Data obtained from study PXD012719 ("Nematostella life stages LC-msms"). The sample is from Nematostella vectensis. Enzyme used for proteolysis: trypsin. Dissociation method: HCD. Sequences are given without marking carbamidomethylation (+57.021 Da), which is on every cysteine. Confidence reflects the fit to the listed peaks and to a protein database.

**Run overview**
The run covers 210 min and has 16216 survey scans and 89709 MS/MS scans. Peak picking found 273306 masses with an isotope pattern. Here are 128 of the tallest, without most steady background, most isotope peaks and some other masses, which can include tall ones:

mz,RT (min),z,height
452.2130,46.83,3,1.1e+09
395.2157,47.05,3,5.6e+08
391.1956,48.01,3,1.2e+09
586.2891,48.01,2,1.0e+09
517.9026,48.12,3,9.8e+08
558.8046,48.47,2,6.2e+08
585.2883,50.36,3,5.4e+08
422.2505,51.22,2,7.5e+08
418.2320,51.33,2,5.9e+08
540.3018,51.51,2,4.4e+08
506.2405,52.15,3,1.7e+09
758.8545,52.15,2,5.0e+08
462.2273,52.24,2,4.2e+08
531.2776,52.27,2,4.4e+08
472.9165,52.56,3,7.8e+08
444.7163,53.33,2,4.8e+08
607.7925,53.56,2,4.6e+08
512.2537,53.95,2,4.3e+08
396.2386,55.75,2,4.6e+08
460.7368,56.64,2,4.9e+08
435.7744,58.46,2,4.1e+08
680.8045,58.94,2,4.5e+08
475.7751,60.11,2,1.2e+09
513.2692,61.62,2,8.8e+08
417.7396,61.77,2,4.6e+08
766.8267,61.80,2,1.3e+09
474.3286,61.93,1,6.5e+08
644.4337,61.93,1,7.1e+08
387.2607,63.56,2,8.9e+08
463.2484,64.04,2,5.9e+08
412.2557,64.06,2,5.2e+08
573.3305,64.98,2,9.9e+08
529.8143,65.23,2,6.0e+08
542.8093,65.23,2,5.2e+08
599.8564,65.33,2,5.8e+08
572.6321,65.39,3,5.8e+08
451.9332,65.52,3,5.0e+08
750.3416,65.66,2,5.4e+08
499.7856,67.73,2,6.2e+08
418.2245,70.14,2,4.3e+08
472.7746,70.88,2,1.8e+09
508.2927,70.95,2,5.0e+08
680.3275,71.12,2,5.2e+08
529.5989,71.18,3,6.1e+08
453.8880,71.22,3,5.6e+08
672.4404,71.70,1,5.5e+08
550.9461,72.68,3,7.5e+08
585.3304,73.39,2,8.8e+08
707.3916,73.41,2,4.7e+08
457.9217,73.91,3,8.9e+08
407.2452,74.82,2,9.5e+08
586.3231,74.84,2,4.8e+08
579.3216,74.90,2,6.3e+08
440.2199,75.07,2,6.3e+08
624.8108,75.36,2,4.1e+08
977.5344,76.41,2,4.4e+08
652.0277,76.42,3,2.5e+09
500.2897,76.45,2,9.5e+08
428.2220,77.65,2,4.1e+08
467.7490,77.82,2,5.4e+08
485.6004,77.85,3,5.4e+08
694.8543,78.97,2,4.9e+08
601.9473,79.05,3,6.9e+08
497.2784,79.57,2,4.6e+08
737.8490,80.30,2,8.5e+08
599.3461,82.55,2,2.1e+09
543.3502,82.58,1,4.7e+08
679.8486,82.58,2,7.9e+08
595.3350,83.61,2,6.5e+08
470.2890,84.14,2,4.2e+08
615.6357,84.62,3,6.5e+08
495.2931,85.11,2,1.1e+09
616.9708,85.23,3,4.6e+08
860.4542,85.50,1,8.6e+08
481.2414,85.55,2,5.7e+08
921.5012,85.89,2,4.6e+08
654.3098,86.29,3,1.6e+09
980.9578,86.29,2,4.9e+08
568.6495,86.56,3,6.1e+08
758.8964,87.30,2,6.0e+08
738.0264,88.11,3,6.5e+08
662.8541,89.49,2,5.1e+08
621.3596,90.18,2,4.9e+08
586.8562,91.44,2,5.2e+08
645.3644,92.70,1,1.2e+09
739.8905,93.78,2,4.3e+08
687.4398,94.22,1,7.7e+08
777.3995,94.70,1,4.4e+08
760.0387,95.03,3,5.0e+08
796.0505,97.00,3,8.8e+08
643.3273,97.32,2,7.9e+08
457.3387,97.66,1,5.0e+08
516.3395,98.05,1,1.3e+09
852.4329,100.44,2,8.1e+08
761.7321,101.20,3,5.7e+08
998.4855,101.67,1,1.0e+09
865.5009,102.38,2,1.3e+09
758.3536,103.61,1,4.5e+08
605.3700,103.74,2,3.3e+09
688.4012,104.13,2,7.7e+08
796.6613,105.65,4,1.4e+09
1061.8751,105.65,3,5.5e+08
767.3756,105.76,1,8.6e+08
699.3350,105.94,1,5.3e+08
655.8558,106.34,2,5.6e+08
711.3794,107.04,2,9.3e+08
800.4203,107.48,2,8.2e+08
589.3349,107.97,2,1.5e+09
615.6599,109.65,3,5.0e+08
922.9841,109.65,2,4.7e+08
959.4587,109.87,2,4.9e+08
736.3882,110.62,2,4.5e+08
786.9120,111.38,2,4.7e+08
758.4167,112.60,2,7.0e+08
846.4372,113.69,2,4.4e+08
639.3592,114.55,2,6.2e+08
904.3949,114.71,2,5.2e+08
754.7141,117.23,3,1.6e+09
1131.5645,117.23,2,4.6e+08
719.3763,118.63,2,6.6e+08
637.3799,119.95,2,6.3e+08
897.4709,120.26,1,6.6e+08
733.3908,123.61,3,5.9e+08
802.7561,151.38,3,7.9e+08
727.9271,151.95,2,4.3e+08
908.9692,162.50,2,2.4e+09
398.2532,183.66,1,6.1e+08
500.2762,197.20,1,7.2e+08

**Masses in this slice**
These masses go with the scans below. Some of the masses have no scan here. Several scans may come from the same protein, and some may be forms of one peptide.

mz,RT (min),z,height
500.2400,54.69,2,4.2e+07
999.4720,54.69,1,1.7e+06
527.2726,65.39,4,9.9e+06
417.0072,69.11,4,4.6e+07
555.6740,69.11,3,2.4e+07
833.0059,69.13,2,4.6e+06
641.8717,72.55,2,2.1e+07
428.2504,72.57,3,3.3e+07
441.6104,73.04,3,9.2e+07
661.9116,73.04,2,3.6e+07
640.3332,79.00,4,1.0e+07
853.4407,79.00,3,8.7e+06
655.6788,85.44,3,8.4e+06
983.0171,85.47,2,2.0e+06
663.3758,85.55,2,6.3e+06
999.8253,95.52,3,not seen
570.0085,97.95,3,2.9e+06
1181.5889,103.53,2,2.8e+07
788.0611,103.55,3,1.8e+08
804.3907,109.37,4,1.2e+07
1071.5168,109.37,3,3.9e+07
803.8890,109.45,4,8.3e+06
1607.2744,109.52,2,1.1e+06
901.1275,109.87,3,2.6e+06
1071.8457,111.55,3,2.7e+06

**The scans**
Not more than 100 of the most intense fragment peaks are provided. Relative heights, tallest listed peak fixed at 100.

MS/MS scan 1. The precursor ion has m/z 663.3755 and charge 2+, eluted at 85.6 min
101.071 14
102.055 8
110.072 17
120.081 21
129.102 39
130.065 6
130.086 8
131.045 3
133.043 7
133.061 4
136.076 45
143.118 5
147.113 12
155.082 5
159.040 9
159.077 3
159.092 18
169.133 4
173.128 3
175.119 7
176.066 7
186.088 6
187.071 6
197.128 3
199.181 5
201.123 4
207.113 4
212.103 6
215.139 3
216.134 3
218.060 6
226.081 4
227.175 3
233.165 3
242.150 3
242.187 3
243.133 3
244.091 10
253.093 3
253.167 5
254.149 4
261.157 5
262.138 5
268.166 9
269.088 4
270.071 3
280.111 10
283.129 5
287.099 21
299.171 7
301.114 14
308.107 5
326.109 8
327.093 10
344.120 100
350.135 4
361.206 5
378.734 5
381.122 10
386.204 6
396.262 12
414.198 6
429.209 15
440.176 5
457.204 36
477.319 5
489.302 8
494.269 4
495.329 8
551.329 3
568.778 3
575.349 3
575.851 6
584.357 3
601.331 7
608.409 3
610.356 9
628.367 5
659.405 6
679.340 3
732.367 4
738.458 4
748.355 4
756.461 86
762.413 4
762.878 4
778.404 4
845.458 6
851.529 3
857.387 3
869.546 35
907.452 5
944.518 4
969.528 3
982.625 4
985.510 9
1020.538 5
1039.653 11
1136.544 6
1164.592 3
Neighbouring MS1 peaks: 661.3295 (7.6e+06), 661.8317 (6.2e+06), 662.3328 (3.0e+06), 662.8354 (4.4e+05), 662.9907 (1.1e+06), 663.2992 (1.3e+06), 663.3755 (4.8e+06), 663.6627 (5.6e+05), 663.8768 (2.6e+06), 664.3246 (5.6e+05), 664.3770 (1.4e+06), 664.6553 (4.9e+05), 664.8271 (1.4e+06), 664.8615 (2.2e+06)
Suggested sequence: [+43.0058]-DQGIIPGIKVDK (85%)
From: Fructose-bisphosphate aldolase (NEMVEDRAFT_v1g244812, A7SF13)
Fragment annotation:
101.071	imm. Q
129.102	y1-H2O
130.086	y1-NH3
131.045	a1
147.113	y1
155.082	int(PG)
159.040	b1
186.088	int(QG)
199.181	int(II-CO)
227.175	int(II)
242.187	int(IK)
262.138	y2
268.166	int(IPG)
269.088	b2-H2O
270.071	b2-NH3
287.099	b2
299.171	int(QGI)
326.109	b3-H2O
327.093	b3-NH3
344.120	b3
361.206	y3
378.734	y7^2
396.262	int(PGIK)
429.209	a4
440.176	b4-NH3
457.204	b4
489.302	y4
495.329	int(PGIKV)
575.349	y11-H2O^2
575.851	y11-NH3^2
584.357	y11^2
610.356	int(PGIKVD)
659.405	y6
738.458	y7-H2O
756.461	y7
851.529	y8-H2O
869.546	y8
982.625	y9
1039.653	y10

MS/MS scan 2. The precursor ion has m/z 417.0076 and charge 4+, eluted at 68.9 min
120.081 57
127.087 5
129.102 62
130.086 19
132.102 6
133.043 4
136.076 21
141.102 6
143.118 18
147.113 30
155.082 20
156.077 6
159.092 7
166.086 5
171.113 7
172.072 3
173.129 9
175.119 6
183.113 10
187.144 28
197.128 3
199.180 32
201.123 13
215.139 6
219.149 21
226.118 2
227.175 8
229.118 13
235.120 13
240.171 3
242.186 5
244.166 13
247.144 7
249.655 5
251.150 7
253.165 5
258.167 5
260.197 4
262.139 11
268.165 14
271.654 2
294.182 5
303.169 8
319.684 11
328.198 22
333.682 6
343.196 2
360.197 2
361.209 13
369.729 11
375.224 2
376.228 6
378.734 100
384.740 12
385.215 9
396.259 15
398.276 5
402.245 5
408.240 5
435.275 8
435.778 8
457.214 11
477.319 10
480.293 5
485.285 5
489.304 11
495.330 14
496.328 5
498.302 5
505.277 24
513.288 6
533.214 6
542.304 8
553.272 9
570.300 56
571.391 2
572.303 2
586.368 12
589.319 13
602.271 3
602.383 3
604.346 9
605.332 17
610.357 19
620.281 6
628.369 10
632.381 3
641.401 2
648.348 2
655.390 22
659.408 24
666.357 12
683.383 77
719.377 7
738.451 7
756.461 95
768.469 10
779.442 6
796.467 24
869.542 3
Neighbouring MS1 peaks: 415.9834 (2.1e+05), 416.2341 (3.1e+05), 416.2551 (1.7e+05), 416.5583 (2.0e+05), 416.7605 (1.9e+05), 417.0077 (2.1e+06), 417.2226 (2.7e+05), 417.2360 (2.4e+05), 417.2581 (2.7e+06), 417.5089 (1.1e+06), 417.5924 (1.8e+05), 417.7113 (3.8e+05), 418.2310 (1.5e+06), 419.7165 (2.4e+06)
Compared with scan 1, the neutral mass is about 339.26 Da heavier. Shared peaks include that scan's y1, y2, y3, y4, y6, y7, y7^2 and y8. Shifted by that mass: that scan's b1 to 498.302 (b4 here), b3 to 683.383 (b6 here), b4 to 796.467 (b7 here).
Suggested sequence: LLRDQGIIPGIKVDK (99%)
From: Fructose-bisphosphate aldolase (NEMVEDRAFT_v1g244812, A7SF13)
Fragment annotation:
129.102	y1-H2O
130.086	y1-NH3
147.113	y1
199.180	a2
227.175	b2
249.655	b4^2
262.139	y2
268.165	int(IPG)
333.682	b6-NH3^2
343.196	y3-H2O
361.209	y3
369.729	y7-H2O^2
378.734	y7^2
396.259	int(PGIK)
398.276	int(GIKV)
435.275	y8^2
435.778	y8^2+i
457.214	int(RDQG)
489.304	y4
495.330	int(PGIKV)
498.302	b4
602.383	y5
610.357	int(PGIKVD)
641.401	y6-H2O
655.390	a6
659.408	y6
666.357	b6-NH3
683.383	b6
738.451	y7-H2O
756.461	y7
768.469	a7
779.442	b7-NH3
796.467	b7
869.542	y8

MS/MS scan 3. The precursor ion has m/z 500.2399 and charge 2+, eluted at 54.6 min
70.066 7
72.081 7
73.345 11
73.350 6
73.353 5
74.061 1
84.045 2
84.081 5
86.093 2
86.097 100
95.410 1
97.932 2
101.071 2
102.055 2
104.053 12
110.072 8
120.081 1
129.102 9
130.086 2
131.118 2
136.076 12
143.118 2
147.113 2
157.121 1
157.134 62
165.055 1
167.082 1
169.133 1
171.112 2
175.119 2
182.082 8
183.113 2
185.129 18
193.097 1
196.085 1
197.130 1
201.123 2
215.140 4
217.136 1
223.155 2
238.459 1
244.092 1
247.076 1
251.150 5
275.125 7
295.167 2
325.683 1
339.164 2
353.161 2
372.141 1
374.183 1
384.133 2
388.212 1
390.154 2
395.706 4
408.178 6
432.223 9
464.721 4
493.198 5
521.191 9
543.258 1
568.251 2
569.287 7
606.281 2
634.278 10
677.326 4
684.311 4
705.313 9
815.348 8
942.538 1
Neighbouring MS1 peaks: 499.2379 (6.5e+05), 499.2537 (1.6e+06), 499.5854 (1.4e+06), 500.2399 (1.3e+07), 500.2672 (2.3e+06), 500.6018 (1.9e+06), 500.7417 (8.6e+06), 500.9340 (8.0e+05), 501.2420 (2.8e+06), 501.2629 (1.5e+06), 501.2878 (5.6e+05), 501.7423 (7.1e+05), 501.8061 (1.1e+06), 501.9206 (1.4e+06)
Suggested sequence: ALMDHHIY (99%)
From: Fructose-bisphosphate aldolase (NEMVEDRAFT_v1g244812, A7SF13)
Fragment annotation:
86.097	imm. L/I
104.053	imm. M
110.072	imm. H
136.076	imm. Y
157.134	a2
182.082	y1
185.129	b2
223.155	int(HI-CO)
247.076	int(MD)
251.150	int(HI)
275.125	int(HH)
295.167	y2
353.161	b6^2
384.133	int(MDH)
388.212	int(HHI)
390.154	int(DHH)
408.178	y6^2
432.223	y3
464.721	y7^2
521.191	int(MDHH)
568.251	b5
569.287	y4
684.311	y5
705.313	b6
815.348	y6

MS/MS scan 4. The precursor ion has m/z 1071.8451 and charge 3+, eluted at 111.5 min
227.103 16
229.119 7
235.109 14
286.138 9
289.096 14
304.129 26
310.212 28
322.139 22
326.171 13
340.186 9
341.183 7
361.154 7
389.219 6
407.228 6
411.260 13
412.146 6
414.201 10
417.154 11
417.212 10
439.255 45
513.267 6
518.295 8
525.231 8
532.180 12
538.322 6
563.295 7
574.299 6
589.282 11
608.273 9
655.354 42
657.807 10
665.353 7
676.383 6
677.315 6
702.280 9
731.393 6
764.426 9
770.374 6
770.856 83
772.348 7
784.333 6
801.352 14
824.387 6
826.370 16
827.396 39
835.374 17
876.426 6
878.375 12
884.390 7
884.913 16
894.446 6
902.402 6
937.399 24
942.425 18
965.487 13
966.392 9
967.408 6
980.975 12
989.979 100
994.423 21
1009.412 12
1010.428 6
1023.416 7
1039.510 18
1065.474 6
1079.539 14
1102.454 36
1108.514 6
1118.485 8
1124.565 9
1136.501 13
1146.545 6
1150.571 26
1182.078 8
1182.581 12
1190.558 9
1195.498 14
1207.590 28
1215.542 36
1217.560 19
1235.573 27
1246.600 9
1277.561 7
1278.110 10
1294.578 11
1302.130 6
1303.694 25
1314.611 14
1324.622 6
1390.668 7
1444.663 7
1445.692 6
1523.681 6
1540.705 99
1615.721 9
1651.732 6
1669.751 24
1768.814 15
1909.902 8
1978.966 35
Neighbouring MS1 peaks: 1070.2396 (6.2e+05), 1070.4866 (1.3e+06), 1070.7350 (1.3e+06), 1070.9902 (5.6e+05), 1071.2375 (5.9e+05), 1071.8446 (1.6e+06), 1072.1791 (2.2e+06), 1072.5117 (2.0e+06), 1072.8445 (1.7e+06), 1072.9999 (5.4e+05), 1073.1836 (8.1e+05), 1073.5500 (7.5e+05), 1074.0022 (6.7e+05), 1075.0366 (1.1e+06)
Suggested sequence: YASICQQN[+0.9840]GLVPIVEPEVLCDGDHTLER (98%)
From: Fructose-bisphosphate aldolase (NEMVEDRAFT_v1g244812, A7SF13)
Fragment annotation:
227.103	int(EP)
229.119	int(VE)
235.109	b2
286.138	int(N[+0.9840]GL)
289.096	int(CQ)
304.129	b3-H2O
310.212	int(LVP)
322.139	b3
326.171	int(VEP)
361.154	int(SIC)
414.201	y7^2
417.154	int(CQQ)
417.212	b4-H2O
439.255	int(PIVE)
518.295	y4
532.180	int(CQQN[+0.9840])
608.273	y10^2
655.354	y5
657.807	y11^2
665.353	int(PIVEPE)
770.374	y6
770.856	y13^2
826.370	y14-H2O^2
827.396	y7
835.374	y14^2
884.913	y15^2
942.425	y8
966.392	b8
980.975	y17-H2O^2
989.979	y17^2
1023.416	b9
1039.510	y18^2
1102.454	y9
1108.514	a10
1118.485	b10-H2O
1124.565	y20^2
1136.501	b10
1182.078	y21^2
1182.581	y21^2+i
1215.542	y10
1217.560	b11-H2O
1235.573	b11
1314.611	y11
1445.692	b13
1523.681	y13-NH3
1540.705	y13
1651.732	y14-H2O
1669.751	y14
1768.814	y15
1978.966	y17

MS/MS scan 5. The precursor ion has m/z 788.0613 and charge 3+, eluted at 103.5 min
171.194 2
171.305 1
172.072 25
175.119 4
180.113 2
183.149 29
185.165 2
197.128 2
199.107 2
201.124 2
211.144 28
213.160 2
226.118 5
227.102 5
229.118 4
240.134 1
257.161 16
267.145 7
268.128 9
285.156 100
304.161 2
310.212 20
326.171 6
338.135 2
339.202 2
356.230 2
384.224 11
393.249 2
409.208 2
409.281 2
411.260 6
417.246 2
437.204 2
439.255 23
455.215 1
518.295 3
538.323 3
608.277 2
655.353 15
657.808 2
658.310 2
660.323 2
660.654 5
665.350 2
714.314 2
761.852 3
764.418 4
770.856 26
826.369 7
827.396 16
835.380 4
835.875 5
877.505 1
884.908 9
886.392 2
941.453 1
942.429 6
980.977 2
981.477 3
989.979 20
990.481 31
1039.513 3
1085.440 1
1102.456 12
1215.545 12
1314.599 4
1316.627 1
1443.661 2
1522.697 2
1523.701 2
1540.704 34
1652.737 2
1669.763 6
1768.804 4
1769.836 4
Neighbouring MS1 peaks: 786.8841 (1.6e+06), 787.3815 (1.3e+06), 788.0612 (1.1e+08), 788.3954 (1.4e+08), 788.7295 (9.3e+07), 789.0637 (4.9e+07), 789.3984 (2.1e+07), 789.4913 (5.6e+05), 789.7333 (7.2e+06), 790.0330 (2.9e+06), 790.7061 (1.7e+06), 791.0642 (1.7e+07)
Relative to scan 4, this peptide measures about 851.35 Da lighter. The peaks in common include scan 4's y13, y13^2, y14, y14^2, y15, y15^2, y17^2 and y18^2. Moved by the same mass: that scan's b10 to 285.156 (b3 here), b11 to 384.224 (b4 here).
Suggested sequence: NGLVPIVEPEVLCDGDHTLER (99%)
From: Fructose-bisphosphate aldolase (NEMVEDRAFT_v1g244812, A7SF13)
Fragment annotation:
172.072	b2
175.119	y1
183.149	int(PI-CO)
185.165	int(LV-CO)
197.128	int(VP)
199.107	int(EP-CO)
201.124	int(VE-CO)
211.144	int(PI)
213.160	int(LV)
227.102	int(EP)
229.118	int(VE)
257.161	a3
267.145	b3-H2O
268.128	b3-NH3
285.156	b3
304.161	y2
310.212	int(LVP)
326.171	int(VEP)
356.230	a4
384.224	b4
409.281	int(VPIV)
417.246	y3
439.255	int(PIVE)
455.215	int(VEPE)
518.295	y4
608.277	y10^2
655.353	y5
657.808	y11^2
658.310	y11^2+i
665.350	int(PIVEPE)
714.314	int(PEVLCD)
761.852	y13-H2O^2
770.856	y13^2
826.369	y14-H2O^2
827.396	y7
835.380	y14^2
835.875	y14^2+i
884.908	y15^2
941.453	y16^2
942.429	y8
980.977	y17-H2O^2
981.477	y17-NH3^2
989.979	y17^2
990.481	y17^2+i
1039.513	y18^2
1085.440	y9-NH3
1102.456	y9
1215.545	y10
1314.599	y11
1443.661	y12
1522.697	y13-H2O
1523.701	y13-H2O+i
1540.704	y13
1652.737	y14-NH3
1669.763	y14
1768.804	y15

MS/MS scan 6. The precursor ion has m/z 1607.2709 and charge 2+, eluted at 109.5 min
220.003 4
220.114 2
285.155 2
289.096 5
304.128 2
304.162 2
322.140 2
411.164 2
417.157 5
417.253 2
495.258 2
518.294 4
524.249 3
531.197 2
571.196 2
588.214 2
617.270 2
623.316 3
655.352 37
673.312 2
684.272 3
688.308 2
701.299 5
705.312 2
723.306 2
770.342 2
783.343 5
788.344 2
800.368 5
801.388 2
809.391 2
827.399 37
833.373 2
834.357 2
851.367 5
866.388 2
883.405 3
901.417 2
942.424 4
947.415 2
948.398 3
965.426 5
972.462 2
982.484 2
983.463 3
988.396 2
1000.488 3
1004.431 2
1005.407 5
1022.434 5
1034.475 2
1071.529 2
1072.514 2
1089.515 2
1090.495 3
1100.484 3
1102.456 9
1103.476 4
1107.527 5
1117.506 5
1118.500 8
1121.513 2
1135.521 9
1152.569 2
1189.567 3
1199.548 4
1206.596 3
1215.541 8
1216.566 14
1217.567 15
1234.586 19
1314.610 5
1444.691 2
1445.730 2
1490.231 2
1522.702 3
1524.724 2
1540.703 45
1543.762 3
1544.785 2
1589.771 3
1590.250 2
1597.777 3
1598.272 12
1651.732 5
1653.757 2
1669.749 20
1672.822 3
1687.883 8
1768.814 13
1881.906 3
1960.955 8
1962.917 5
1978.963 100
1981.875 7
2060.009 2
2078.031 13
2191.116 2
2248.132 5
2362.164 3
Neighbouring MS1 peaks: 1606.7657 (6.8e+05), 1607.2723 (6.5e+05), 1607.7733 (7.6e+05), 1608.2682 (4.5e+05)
Suggested sequence: YASICQQNGLVPIVEPEVLCDGDHTLER isolated at M+1 (99%)
From: Fructose-bisphosphate aldolase (NEMVEDRAFT_v1g244812, A7SF13)
Fragment annotation:
285.155	int(NGL)
289.096	int(CQ)
304.128	b3-H2O
304.162	y2
322.140	b3
411.164	int(GDHT)
417.157	int(CQQ)
417.253	y3
518.294	y4
531.197	int(CQQN)
655.352	y5
705.312	b6-H2O
723.306	b6
809.391	y7-H2O
827.399	y7
833.373	b7-H2O
834.357	b7-NH3
851.367	b7
942.424	y8
947.415	b8-H2O
948.398	b8-NH3
965.426	b8
1004.431	b9-H2O
1005.407	b9-NH3
1022.434	b9
1102.456	y9
1107.527	a10
1117.506	b10-H2O
1118.500	b10-NH3
1135.521	b10
1206.596	a11
1215.541	y10
1216.566	b11-H2O
1217.567	b11-NH3
1234.586	b11
1314.610	y11
1522.702	y13-H2O
1540.703	y13
1597.777	prec-H2O^2
1598.272	prec-NH3^2
1651.732	y14-H2O
1669.749	y14
1672.822	b15
1768.814	y15
1881.906	y16
1960.955	y17-H2O
1978.963	y17
2060.009	y18-H2O
2078.031	y18
2191.116	y19
2248.132	y20
2362.164	y21

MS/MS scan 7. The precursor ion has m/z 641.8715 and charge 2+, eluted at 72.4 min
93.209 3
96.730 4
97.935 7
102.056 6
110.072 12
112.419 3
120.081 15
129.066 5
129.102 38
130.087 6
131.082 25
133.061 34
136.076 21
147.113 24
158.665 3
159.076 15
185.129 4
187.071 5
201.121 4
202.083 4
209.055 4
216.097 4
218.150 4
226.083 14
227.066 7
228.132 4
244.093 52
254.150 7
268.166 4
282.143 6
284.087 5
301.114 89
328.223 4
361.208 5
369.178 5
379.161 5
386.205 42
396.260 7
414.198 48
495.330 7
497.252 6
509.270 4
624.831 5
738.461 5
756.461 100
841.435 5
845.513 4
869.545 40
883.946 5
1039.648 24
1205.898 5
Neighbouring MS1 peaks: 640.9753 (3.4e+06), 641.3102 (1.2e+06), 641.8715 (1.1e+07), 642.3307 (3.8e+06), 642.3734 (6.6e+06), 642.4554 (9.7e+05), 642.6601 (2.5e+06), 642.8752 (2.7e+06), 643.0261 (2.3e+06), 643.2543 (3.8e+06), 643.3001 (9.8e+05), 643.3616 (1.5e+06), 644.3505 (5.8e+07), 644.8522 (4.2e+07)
Compared with scan 1, this peptide measures about 43.01 Da lighter. The peaks in common include that scan's y1, y3, y7, y8 and y10. Shifted by that mass: scan 1's b2 to 244.093, b3 to 301.114, b4 to 414.198.
Suggested sequence: DQGIIPGIKVDK (99%)
From: Fructose-bisphosphate aldolase (NEMVEDRAFT_v1g244812, A7SF13)
Fragment annotation:
129.102	y1-H2O
130.087	y1-NH3
147.113	y1
216.097	a2
226.083	b2-H2O
227.066	b2-NH3
244.093	b2
268.166	int(IPG)
284.087	b3-NH3
301.114	b3
361.208	y3
386.205	a4
396.260	int(PGIK)
414.198	b4
495.330	int(PGIKV)
509.270	b5-H2O
756.461	y7
869.545	y8
1039.648	y10

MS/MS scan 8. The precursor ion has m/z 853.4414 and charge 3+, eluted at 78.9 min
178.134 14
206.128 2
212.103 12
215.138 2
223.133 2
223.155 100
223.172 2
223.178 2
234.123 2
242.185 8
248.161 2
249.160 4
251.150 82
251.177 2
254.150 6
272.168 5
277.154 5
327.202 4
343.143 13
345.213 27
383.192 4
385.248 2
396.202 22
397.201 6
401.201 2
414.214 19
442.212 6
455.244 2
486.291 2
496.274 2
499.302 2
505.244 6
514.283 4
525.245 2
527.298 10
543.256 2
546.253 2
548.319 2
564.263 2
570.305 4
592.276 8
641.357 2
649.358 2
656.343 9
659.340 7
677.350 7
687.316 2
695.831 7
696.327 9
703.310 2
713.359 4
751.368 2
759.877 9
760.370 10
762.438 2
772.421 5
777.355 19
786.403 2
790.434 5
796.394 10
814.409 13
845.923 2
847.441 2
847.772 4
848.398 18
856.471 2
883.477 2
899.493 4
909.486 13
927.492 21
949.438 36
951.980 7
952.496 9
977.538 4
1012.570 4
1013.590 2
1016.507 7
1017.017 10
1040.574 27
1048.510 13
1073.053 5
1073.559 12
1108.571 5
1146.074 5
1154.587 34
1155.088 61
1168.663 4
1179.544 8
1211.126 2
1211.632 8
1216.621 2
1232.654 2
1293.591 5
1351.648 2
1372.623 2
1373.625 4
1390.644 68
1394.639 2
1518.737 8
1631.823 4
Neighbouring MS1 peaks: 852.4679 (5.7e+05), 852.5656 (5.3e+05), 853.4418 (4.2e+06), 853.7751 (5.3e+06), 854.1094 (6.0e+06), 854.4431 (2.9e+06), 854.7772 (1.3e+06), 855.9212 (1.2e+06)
Suggested sequence: HIYLEGTLLKPNMVTAGQSCPTK (99%)
From: Fructose-bisphosphate aldolase (NEMVEDRAFT_v1g244812, A7SF13)
Fragment annotation:
212.103	int(PN)
215.138	int(TL)
223.155	a2
242.185	int(LK)
248.161	y2
249.160	int(IY-CO)
251.150	b2
277.154	int(IY)
327.202	y3-H2O
343.143	int(PNM)
345.213	y3
396.202	b3-H2O
401.201	int(LEGT)
414.214	b3
442.212	int(PNMV)
455.244	b8-H2O^2
499.302	a4
505.244	y4
527.298	b4
543.256	int(PNMVT)
592.276	y5
656.343	b5
687.316	y13-NH3^2
695.831	y13^2
696.327	y13^2+i
703.310	y6-NH3
713.359	b6
751.368	y14-NH3^2
759.877	y14^2
777.355	y7
796.394	b7-H2O
814.409	b7
847.441	prec-H2O^3
847.772	prec-NH3^3
848.398	y8
899.493	a8
909.486	b8-H2O
927.492	b8
949.438	y9
1016.507	y19^2
1017.017	y19^2+i
1040.574	b9
1048.510	y10
1073.053	y20^2
1073.559	y20^2+i
1146.074	y21-NH3^2
1154.587	y21^2
1155.088	y21^2+i
1168.663	b10
1179.544	y11
1211.126	y22^2
1293.591	y12
1372.623	y13-H2O
1373.625	y13-NH3
1390.644	y13
1518.737	y14
1631.823	y15

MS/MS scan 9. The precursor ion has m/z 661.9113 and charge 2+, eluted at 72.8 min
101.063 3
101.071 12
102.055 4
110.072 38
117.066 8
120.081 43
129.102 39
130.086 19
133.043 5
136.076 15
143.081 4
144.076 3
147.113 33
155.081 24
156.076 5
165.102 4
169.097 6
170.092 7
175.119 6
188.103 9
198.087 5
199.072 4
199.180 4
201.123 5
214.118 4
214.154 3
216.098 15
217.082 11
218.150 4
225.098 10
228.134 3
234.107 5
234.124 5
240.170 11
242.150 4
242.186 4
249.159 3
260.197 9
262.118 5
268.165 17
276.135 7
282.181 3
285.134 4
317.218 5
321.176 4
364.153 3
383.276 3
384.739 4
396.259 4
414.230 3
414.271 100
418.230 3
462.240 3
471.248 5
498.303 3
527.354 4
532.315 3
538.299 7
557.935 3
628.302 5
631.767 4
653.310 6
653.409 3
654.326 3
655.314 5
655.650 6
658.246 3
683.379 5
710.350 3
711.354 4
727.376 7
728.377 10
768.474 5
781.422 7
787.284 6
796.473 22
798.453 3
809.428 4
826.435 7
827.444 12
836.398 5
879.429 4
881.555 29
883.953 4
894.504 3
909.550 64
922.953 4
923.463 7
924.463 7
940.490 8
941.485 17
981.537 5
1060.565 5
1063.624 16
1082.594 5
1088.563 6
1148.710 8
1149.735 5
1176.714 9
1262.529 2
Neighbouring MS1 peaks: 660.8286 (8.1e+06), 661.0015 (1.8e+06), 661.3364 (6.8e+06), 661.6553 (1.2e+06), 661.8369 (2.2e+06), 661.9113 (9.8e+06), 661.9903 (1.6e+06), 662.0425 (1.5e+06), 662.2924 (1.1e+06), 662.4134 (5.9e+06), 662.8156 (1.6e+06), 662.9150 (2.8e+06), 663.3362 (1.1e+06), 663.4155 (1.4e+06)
Against scan 2, this peptide measures about 342.19 Da lighter. Shared peaks include that scan's b4, b6, b7 and y1. Shifted by that mass: that scan's y5 to 260.197 (y2 here), y6 to 317.218 (y3 here), y7 to 414.271 (y4 here), y8 to 527.354 (y5 here).
Suggested sequence: LLRDQGIIPGIK (99%)
From: Fructose-bisphosphate aldolase (NEMVEDRAFT_v1g244812, A7SF13)
Fragment annotation:
101.071	imm. Q
129.102	y1-H2O
130.086	y1-NH3
147.113	y1
199.180	a2
242.186	y2-H2O
260.197	y2
268.165	int(IPG)
317.218	y3
383.276	b3
396.259	y4-H2O
414.271	y4
498.303	b4
527.354	y5
532.315	b10^2
683.379	b6
768.474	a7
796.473	b7
881.555	a8
909.550	b8
1063.624	b10
1148.710	a11
1176.714	b11

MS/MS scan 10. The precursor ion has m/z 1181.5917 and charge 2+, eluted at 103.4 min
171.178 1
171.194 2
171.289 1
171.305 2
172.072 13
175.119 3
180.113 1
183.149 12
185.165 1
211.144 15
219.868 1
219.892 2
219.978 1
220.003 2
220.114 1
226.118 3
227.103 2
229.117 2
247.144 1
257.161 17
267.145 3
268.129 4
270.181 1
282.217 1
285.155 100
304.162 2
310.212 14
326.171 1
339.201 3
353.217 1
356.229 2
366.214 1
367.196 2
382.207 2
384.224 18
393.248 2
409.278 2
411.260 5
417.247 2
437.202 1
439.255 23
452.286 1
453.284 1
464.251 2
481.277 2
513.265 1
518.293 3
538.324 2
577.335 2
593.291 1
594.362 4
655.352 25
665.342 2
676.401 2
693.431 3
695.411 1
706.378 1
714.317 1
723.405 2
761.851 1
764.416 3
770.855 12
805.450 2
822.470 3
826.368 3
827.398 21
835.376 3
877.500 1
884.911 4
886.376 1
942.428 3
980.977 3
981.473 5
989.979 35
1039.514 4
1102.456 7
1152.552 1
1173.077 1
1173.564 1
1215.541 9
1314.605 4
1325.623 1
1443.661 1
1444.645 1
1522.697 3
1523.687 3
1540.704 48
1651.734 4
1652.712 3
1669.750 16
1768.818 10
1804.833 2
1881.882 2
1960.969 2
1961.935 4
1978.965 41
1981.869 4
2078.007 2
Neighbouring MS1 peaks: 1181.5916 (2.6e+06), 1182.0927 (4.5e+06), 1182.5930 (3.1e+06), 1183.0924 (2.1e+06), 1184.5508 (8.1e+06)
The same neutral mass as scan 5, in a different charge state and at about the same time. Recurring here: scan 5's y13, y13^2, y14, y14^2, y15, y15^2, y17^2 and y18^2.
Suggested sequence: NGLVPIVEPEVLCDGDHTLER (99%)
From: Fructose-bisphosphate aldolase (NEMVEDRAFT_v1g244812, A7SF13)
Fragment annotation:
172.072	b2
175.119	y1
183.149	int(PI-CO)
211.144	int(PI)
227.103	int(EP)
229.117	int(VE)
257.161	a3
267.145	b3-H2O
268.129	b3-NH3
270.181	int(GLV)
285.155	b3
304.162	y2
310.212	int(LVP)
326.171	int(VEP)
356.229	a4
366.214	b4-H2O
367.196	b4-NH3
384.224	b4
409.278	int(VPIV)
417.247	y3
439.255	int(PIVE)
453.284	a5
464.251	b5-NH3
481.277	b5
518.293	y4
577.335	b6-NH3
594.362	b6
655.352	y5
676.401	b7-NH3
693.431	b7
714.317	int(PEVLCD)
761.851	y13-H2O^2
770.855	y13^2
805.450	b8-NH3
822.470	b8
826.368	y14-H2O^2
827.398	y7
835.376	y14^2
884.911	y15^2
942.428	y8
980.977	y17-H2O^2
981.473	y17-NH3^2
989.979	y17^2
1039.514	y18^2
1102.456	y9
1173.077	prec-NH3^2
1215.541	y10
1314.605	y11
1443.661	y12
1522.697	y13-H2O
1523.687	y13-NH3
1540.704	y13
1651.734	y14-H2O
1652.712	y14-NH3
1669.750	y14
1768.818	y15
1961.935	y17-NH3
1978.965	y17
2078.007	y18

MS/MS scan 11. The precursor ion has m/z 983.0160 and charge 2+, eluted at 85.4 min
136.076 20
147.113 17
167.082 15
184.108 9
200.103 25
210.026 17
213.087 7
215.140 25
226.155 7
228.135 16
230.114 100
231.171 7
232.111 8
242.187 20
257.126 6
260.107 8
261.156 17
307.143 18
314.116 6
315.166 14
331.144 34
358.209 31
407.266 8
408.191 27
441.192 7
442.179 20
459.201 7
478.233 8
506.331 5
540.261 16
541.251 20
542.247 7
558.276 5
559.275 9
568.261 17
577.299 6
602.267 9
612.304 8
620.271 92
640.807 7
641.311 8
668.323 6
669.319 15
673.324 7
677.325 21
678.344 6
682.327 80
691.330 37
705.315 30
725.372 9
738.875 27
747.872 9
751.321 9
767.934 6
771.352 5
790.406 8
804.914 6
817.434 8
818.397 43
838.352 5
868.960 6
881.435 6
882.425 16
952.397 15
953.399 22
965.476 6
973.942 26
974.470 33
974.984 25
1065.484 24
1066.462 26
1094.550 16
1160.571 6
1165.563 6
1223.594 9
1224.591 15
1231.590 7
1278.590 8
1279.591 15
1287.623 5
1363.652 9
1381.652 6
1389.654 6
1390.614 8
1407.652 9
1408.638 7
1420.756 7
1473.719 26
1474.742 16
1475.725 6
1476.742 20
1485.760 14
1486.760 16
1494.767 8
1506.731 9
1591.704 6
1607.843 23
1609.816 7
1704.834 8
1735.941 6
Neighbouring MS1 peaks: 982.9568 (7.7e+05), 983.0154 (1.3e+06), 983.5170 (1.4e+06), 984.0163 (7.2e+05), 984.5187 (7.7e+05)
Suggested sequence: ALMDHHIYLEGTLLKPN (99%)
From: Fructose-bisphosphate aldolase (NEMVEDRAFT_v1g244812, A7SF13)
Fragment annotation:
136.076	imm. Y
213.087	y2-NH3
230.114	y2
358.209	y3
540.261	a5
568.261	b5
612.304	b10^2
640.807	b11^2
641.311	b11^2+i
677.325	a6
682.327	b12-H2O^2
691.330	b12^2
705.315	b6
738.875	b13-H2O^2
747.872	b13^2
767.934	y13^2
790.406	a7
818.397	b7
1094.550	b9
1223.594	b10
1363.652	b12-H2O
1381.652	b12
1476.742	b13-H2O
1494.767	b13
1607.843	b14
1735.941	b15

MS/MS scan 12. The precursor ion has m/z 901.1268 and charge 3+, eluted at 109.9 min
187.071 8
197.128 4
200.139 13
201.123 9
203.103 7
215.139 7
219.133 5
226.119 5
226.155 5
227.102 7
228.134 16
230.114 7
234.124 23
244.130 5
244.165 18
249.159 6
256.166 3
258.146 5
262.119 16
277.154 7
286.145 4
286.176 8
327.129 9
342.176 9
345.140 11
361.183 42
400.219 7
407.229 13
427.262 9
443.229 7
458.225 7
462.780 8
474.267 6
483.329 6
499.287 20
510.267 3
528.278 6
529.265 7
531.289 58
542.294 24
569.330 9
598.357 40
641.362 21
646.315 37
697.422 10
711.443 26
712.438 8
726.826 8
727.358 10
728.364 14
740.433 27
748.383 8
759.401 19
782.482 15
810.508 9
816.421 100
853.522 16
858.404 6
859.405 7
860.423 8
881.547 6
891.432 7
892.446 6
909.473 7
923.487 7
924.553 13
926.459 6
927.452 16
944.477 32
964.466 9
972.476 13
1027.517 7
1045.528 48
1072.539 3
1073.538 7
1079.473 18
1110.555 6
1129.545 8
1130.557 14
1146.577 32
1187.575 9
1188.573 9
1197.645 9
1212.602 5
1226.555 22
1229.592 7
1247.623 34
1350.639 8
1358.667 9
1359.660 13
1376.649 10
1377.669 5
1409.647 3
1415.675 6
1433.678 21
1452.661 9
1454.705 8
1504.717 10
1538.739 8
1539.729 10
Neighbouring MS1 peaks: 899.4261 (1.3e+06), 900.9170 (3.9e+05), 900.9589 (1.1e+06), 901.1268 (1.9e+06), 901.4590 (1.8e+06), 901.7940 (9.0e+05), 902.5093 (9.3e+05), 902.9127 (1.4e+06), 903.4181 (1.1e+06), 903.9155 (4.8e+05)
Suggested sequence: [+43.0058]-VDKGVVVLAGTDAGETTTQGLDGLGER (75%)
From: Fructose-bisphosphate aldolase (NEMVEDRAFT_v1g244812, A7SF13), if the peptide is right
Fragment annotation:
187.071	int(DA)
203.103	int(TT)
228.134	int(GLG)
230.114	a2
244.130	int(DK)
256.166	int(GVV)
345.140	int(AGTD)
361.183	y3
400.219	int(DKGV)
427.262	b8^2
443.229	b4
462.780	b9^2
474.267	y4
531.289	y5
542.294	b5
641.362	b6
646.315	y6
712.438	a7
740.433	b7
759.401	y7
816.421	y8
853.522	b8
924.553	b9
927.452	y9-NH3
944.477	y9
972.476	y20-H2O^2
1027.517	y10-H2O
1045.528	y10
1129.545	y11-NH3
1146.577	y11
1197.645	b12
1247.623	y12
1358.667	y13-H2O
1359.660	y13-H2O+i
1415.675	y14-H2O
1433.678	y14
1504.717	y15

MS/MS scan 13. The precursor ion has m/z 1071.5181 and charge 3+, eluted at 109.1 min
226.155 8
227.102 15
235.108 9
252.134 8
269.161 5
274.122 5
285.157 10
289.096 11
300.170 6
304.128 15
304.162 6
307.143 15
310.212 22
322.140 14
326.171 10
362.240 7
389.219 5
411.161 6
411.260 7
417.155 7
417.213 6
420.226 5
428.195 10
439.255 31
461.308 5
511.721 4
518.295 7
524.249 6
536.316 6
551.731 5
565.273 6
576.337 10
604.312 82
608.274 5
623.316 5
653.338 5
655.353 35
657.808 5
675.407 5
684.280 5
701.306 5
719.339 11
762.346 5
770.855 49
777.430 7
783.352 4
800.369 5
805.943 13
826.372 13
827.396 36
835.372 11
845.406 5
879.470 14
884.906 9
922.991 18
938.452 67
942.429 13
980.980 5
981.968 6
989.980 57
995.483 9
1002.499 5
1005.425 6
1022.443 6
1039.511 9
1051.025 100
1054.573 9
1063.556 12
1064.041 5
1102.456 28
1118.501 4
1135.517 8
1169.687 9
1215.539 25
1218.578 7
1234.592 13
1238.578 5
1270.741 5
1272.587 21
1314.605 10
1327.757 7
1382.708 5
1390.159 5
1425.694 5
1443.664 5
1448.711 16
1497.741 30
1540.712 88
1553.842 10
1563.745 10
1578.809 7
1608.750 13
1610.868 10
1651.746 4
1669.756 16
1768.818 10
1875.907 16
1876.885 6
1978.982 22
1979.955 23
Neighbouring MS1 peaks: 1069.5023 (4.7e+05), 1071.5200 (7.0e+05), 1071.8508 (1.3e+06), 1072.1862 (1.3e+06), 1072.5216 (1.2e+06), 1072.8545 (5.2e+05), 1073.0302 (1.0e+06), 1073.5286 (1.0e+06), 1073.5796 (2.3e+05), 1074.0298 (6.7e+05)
Relative to scan 4, this peptide measures about 0.98 Da lighter. Recurring here: scan 4's y13^2, y14, y14^2, y15, y15^2, y17, y17^2 and y18^2. Shifted by that mass: that scan's b9 to 1022.443, b10 to 1135.517, b11 to 1234.592.
Suggested sequence: YASICQQNGLVPIVEPEVLCDGDHTLER (99%)
From: Fructose-bisphosphate aldolase (NEMVEDRAFT_v1g244812, A7SF13)
Fragment annotation:
227.102	int(EP)
235.108	b2
274.122	int(IC)
285.157	int(NGL)
289.096	int(CQ)
304.128	b3-H2O
304.162	y2
310.212	int(LVP)
322.140	b3
326.171	int(VEP)
411.161	int(GDHT)
417.155	int(CQQ)
417.213	b4-H2O
439.255	int(PIVE)
518.295	y4
551.731	y9^2
608.274	y10^2
655.353	y5
657.808	y11^2
762.346	y13-NH3^2
770.855	y13^2
826.372	y14-H2O^2
827.396	y7
835.372	y14^2
884.906	y15^2
942.429	y8
980.980	y17-H2O^2
989.980	y17^2
1005.425	b9-NH3
1022.443	b9
1039.511	y18^2
1102.456	y9
1118.501	b10-NH3
1135.517	b10
1215.539	y10
1234.592	b11
1314.605	y11
1390.159	b25-NH3^2
1443.664	y12
1540.712	y13
1651.746	y14-H2O
1669.756	y14
1768.818	y15
1978.982	y17
1979.955	b18-H2O

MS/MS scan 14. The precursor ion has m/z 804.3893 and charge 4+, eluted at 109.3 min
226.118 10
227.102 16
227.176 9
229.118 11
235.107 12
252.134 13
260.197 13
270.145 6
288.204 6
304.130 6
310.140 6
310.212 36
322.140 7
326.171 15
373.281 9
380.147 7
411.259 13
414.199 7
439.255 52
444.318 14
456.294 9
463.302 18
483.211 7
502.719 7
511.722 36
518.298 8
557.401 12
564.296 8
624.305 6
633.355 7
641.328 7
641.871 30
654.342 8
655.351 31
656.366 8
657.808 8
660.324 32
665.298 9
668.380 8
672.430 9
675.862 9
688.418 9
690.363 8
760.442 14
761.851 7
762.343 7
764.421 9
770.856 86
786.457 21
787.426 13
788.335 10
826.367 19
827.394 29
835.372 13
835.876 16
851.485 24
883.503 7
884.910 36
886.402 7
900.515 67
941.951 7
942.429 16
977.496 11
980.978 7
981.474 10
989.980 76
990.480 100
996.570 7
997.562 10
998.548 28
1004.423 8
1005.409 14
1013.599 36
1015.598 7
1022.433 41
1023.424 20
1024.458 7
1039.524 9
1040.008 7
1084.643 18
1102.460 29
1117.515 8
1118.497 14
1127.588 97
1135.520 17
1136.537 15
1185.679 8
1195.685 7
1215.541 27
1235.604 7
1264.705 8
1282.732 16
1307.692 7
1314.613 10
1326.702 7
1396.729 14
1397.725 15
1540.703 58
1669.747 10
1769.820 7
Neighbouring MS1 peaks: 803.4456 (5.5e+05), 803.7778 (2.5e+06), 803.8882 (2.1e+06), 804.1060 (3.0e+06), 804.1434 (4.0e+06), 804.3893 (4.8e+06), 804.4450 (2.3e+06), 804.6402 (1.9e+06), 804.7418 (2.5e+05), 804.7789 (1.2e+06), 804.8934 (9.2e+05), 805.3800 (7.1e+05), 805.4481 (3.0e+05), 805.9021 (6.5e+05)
Suggested sequence: YASICQQNGLVPIVEPEVLCDGDHTLER isolated at M+2 (99%)
From: Fructose-bisphosphate aldolase (NEMVEDRAFT_v1g244812, A7SF13)
Fragment annotation:
235.107	b2
304.130	b3-H2O
310.212	int(LVP)
322.140	b3
326.171	int(VEP)
414.199	y7^2
439.255	int(PIVE)
518.298	y4
655.351	y5
657.808	y11^2
660.324	y17^3
761.851	y13-H2O^2
762.343	y13-NH3^2
770.856	y13^2
826.367	y14-H2O^2
827.394	y7
835.372	y14^2
835.876	y14^2+i
884.910	y15^2
942.429	y8
980.978	y17-H2O^2
981.474	y17-NH3^2
989.980	y17^2
990.480	y17^2+i
1004.423	b9-H2O
1005.409	b9-NH3
1022.433	b9
1039.524	y18^2
1102.460	y9
1117.515	b10-H2O
1118.497	b10-NH3
1135.520	b10
1215.541	y10
1314.613	y11
1540.703	y13
1669.747	y14

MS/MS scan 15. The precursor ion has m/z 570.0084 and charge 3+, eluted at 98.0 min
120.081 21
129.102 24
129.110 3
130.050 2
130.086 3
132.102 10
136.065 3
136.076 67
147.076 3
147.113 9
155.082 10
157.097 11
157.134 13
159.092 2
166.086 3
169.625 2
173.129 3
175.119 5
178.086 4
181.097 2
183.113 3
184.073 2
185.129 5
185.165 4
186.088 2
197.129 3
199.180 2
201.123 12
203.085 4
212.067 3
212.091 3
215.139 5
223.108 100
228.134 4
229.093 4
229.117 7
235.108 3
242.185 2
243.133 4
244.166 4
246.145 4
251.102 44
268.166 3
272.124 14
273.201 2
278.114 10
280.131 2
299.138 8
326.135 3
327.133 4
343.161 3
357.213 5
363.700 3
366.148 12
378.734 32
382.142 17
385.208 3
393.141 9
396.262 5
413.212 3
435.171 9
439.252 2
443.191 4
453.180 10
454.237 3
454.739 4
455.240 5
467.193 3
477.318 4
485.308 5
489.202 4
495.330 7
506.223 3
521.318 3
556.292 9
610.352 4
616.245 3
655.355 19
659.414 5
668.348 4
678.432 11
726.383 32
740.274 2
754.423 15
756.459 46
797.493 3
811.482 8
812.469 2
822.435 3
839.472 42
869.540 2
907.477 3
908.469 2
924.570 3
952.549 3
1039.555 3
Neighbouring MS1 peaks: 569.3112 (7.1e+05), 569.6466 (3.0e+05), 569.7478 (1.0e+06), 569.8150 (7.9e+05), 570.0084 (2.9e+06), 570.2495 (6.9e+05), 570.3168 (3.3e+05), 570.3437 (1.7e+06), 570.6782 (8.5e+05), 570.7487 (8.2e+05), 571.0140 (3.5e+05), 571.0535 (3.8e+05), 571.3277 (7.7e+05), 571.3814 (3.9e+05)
Against scan 2, the neutral mass is about 43.00 Da heavier. Shared peaks include that scan's y1, y6, y7, y7^2 and y8. Moved by the same mass: scan 2's b6 to 726.383, b7 to 839.472.
Suggested sequence: [+43.0058]-LLRDQGIIPGIKVDK (80%)
From: Fructose-bisphosphate aldolase (NEMVEDRAFT_v1g244812, A7SF13), if the peptide is right
Fragment annotation:
129.102	a1
130.086	y1-NH3
147.113	y1
157.097	b1
242.185	a2
268.166	int(IPG)
363.700	b6^2
378.734	y7^2
396.262	int(PGIK)
495.330	int(PGIKV)
610.352	b11^2
659.414	y6
726.383	b6
756.459	y7
811.482	a7
822.435	b7-NH3
839.472	b7
869.540	y8
952.549	b8

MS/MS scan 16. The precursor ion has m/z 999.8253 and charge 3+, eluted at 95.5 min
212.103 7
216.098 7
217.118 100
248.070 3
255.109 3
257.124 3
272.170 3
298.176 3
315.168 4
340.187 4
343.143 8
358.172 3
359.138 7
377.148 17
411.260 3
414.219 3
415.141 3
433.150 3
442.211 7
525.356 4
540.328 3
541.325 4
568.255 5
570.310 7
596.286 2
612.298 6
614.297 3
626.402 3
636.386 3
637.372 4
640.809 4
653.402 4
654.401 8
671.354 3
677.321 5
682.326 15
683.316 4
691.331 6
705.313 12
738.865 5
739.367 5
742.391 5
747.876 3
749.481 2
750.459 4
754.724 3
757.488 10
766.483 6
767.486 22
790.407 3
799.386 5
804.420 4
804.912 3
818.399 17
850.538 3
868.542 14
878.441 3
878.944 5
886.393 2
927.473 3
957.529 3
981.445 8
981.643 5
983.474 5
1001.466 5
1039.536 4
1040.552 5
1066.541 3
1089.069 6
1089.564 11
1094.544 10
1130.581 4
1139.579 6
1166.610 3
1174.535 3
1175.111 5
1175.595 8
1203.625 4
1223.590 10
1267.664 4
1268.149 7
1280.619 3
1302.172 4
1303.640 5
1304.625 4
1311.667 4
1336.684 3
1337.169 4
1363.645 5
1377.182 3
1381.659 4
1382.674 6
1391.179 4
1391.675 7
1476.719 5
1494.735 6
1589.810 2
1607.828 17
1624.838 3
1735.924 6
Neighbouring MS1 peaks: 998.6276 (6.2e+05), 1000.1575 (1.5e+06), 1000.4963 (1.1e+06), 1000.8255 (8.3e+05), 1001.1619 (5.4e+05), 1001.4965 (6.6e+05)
Against scan 11, this peptide measures about 1032.44 Da heavier. The peaks in common include scan 11's b10^2, b11^2, b12, b12^2, b13, b13^2, b14 and b15.
Suggested sequence: ALMDHHIYLEGTLLKPNMVTAGQSCPT (99%)
From: Fructose-bisphosphate aldolase (NEMVEDRAFT_v1g244812, A7SF13)
Fragment annotation:
212.103	int(PN)
216.098	int(QS)
217.118	y2
248.070	int(SC)
257.124	int(AGQ)
343.143	int(PNM)
358.172	int(TAGQ)
359.138	y3-H2O
377.148	y3
433.150	int(GQSC)
442.211	int(PNMV)
568.255	b5
612.298	b10^2
614.297	int(PNMVTA)
640.809	b11^2
677.321	a6
682.326	b12-H2O^2
691.331	b12^2
705.313	b6
738.865	b13-H2O^2
739.367	b13-H2O^2+i
747.876	b13^2
790.407	a7
804.420	b14^2
818.399	b7
878.944	y17-H2O^2
1039.536	b18^2
1089.069	b19^2
1089.564	b19^2+i
1094.544	b9
1130.581	b20-H2O^2
1139.579	b20^2
1166.610	b21-NH3^2
1175.111	b21^2
1203.625	b22^2
1223.590	b10
1267.664	b23^2
1280.619	b11
1302.172	b24-H2O^2
1363.645	b12-H2O
1381.659	b12
1382.674	b25-NH3^2
1391.179	b25^2
1391.675	b25^2+i
1476.719	b13-H2O
1494.735	b13
1589.810	b14-H2O
1607.828	b14
1735.924	b15

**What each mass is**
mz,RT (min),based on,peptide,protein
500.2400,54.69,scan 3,ALMDHHIY,Fructose-bisphosphate aldolase (A7SF13)
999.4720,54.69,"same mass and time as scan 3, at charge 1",ALMDHHIY,Fructose-bisphosphate aldolase (A7SF13)
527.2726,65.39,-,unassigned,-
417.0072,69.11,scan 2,LLRDQGIIPGIKVDK,Fructose-bisphosphate aldolase (A7SF13)
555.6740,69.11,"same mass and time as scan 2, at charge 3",LLRDQGIIPGIKVDK,Fructose-bisphosphate aldolase (A7SF13)
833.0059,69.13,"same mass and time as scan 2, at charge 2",LLRDQGIIPGIKVDK,Fructose-bisphosphate aldolase (A7SF13)
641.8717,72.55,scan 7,DQGIIPGIKVDK,Fructose-bisphosphate aldolase (A7SF13)
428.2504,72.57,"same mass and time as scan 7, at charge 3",DQGIIPGIKVDK,Fructose-bisphosphate aldolase (A7SF13)
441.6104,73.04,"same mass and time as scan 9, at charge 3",LLRDQGIIPGIK,Fructose-bisphosphate aldolase (A7SF13)
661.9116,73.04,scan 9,LLRDQGIIPGIK,Fructose-bisphosphate aldolase (A7SF13)
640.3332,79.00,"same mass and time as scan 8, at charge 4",HIYLEGTLLKPNMVTAGQSCPTK,Fructose-bisphosphate aldolase (A7SF13)
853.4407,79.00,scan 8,HIYLEGTLLKPNMVTAGQSCPTK,Fructose-bisphosphate aldolase (A7SF13)
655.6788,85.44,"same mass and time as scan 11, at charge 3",ALMDHHIYLEGTLLKPN,Fructose-bisphosphate aldolase (A7SF13)
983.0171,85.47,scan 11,ALMDHHIYLEGTLLKPN,Fructose-bisphosphate aldolase (A7SF13)
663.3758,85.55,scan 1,[+43.0058]-DQGIIPGIKVDK,Fructose-bisphosphate aldolase (A7SF13)
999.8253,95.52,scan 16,ALMDHHIYLEGTLLKPNMVTAGQSCPT,Fructose-bisphosphate aldolase (A7SF13)
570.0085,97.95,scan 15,[+43.0058]-LLRDQGIIPGIKVDK (uncertain),"Fructose-bisphosphate aldolase (A7SF13), if the peptide is right"
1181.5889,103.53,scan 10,NGLVPIVEPEVLCDGDHTLER,Fructose-bisphosphate aldolase (A7SF13)
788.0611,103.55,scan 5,NGLVPIVEPEVLCDGDHTLER,Fructose-bisphosphate aldolase (A7SF13)
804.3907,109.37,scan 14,YASICQQNGLVPIVEPEVLCDGDHTLER isolated at M+2,Fructose-bisphosphate aldolase (A7SF13)
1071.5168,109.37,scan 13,YASICQQNGLVPIVEPEVLCDGDHTLER,Fructose-bisphosphate aldolase (A7SF13)
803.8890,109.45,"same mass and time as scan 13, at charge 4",YASICQQNGLVPIVEPEVLCDGDHTLER,Fructose-bisphosphate aldolase (A7SF13)
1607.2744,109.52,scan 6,YASICQQNGLVPIVEPEVLCDGDHTLER isolated at M+1,Fructose-bisphosphate aldolase (A7SF13)
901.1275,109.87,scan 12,[+43.0058]-VDKGVVVLAGTDAGETTTQGLDGLGER (uncertain),"Fructose-bisphosphate aldolase (A7SF13), if the peptide is right"
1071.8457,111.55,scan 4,YASICQQN[+0.9840]GLVPIVEPEVLCDGDHTLER,Fructose-bisphosphate aldolase (A7SF13)

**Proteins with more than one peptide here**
- Scans 1, 2, 3, 4, 5, 6, 7, 8, 9, 10, 11, 13, 14 and 16: 9 peptides of Fructose-bisphosphate aldolase (NEMVEDRAFT_v1g244812, A7SF13). These scans cover residues 94-108, 172-199 and 214-241 of its 360 residues. Scans 12 and 15 may belong here too.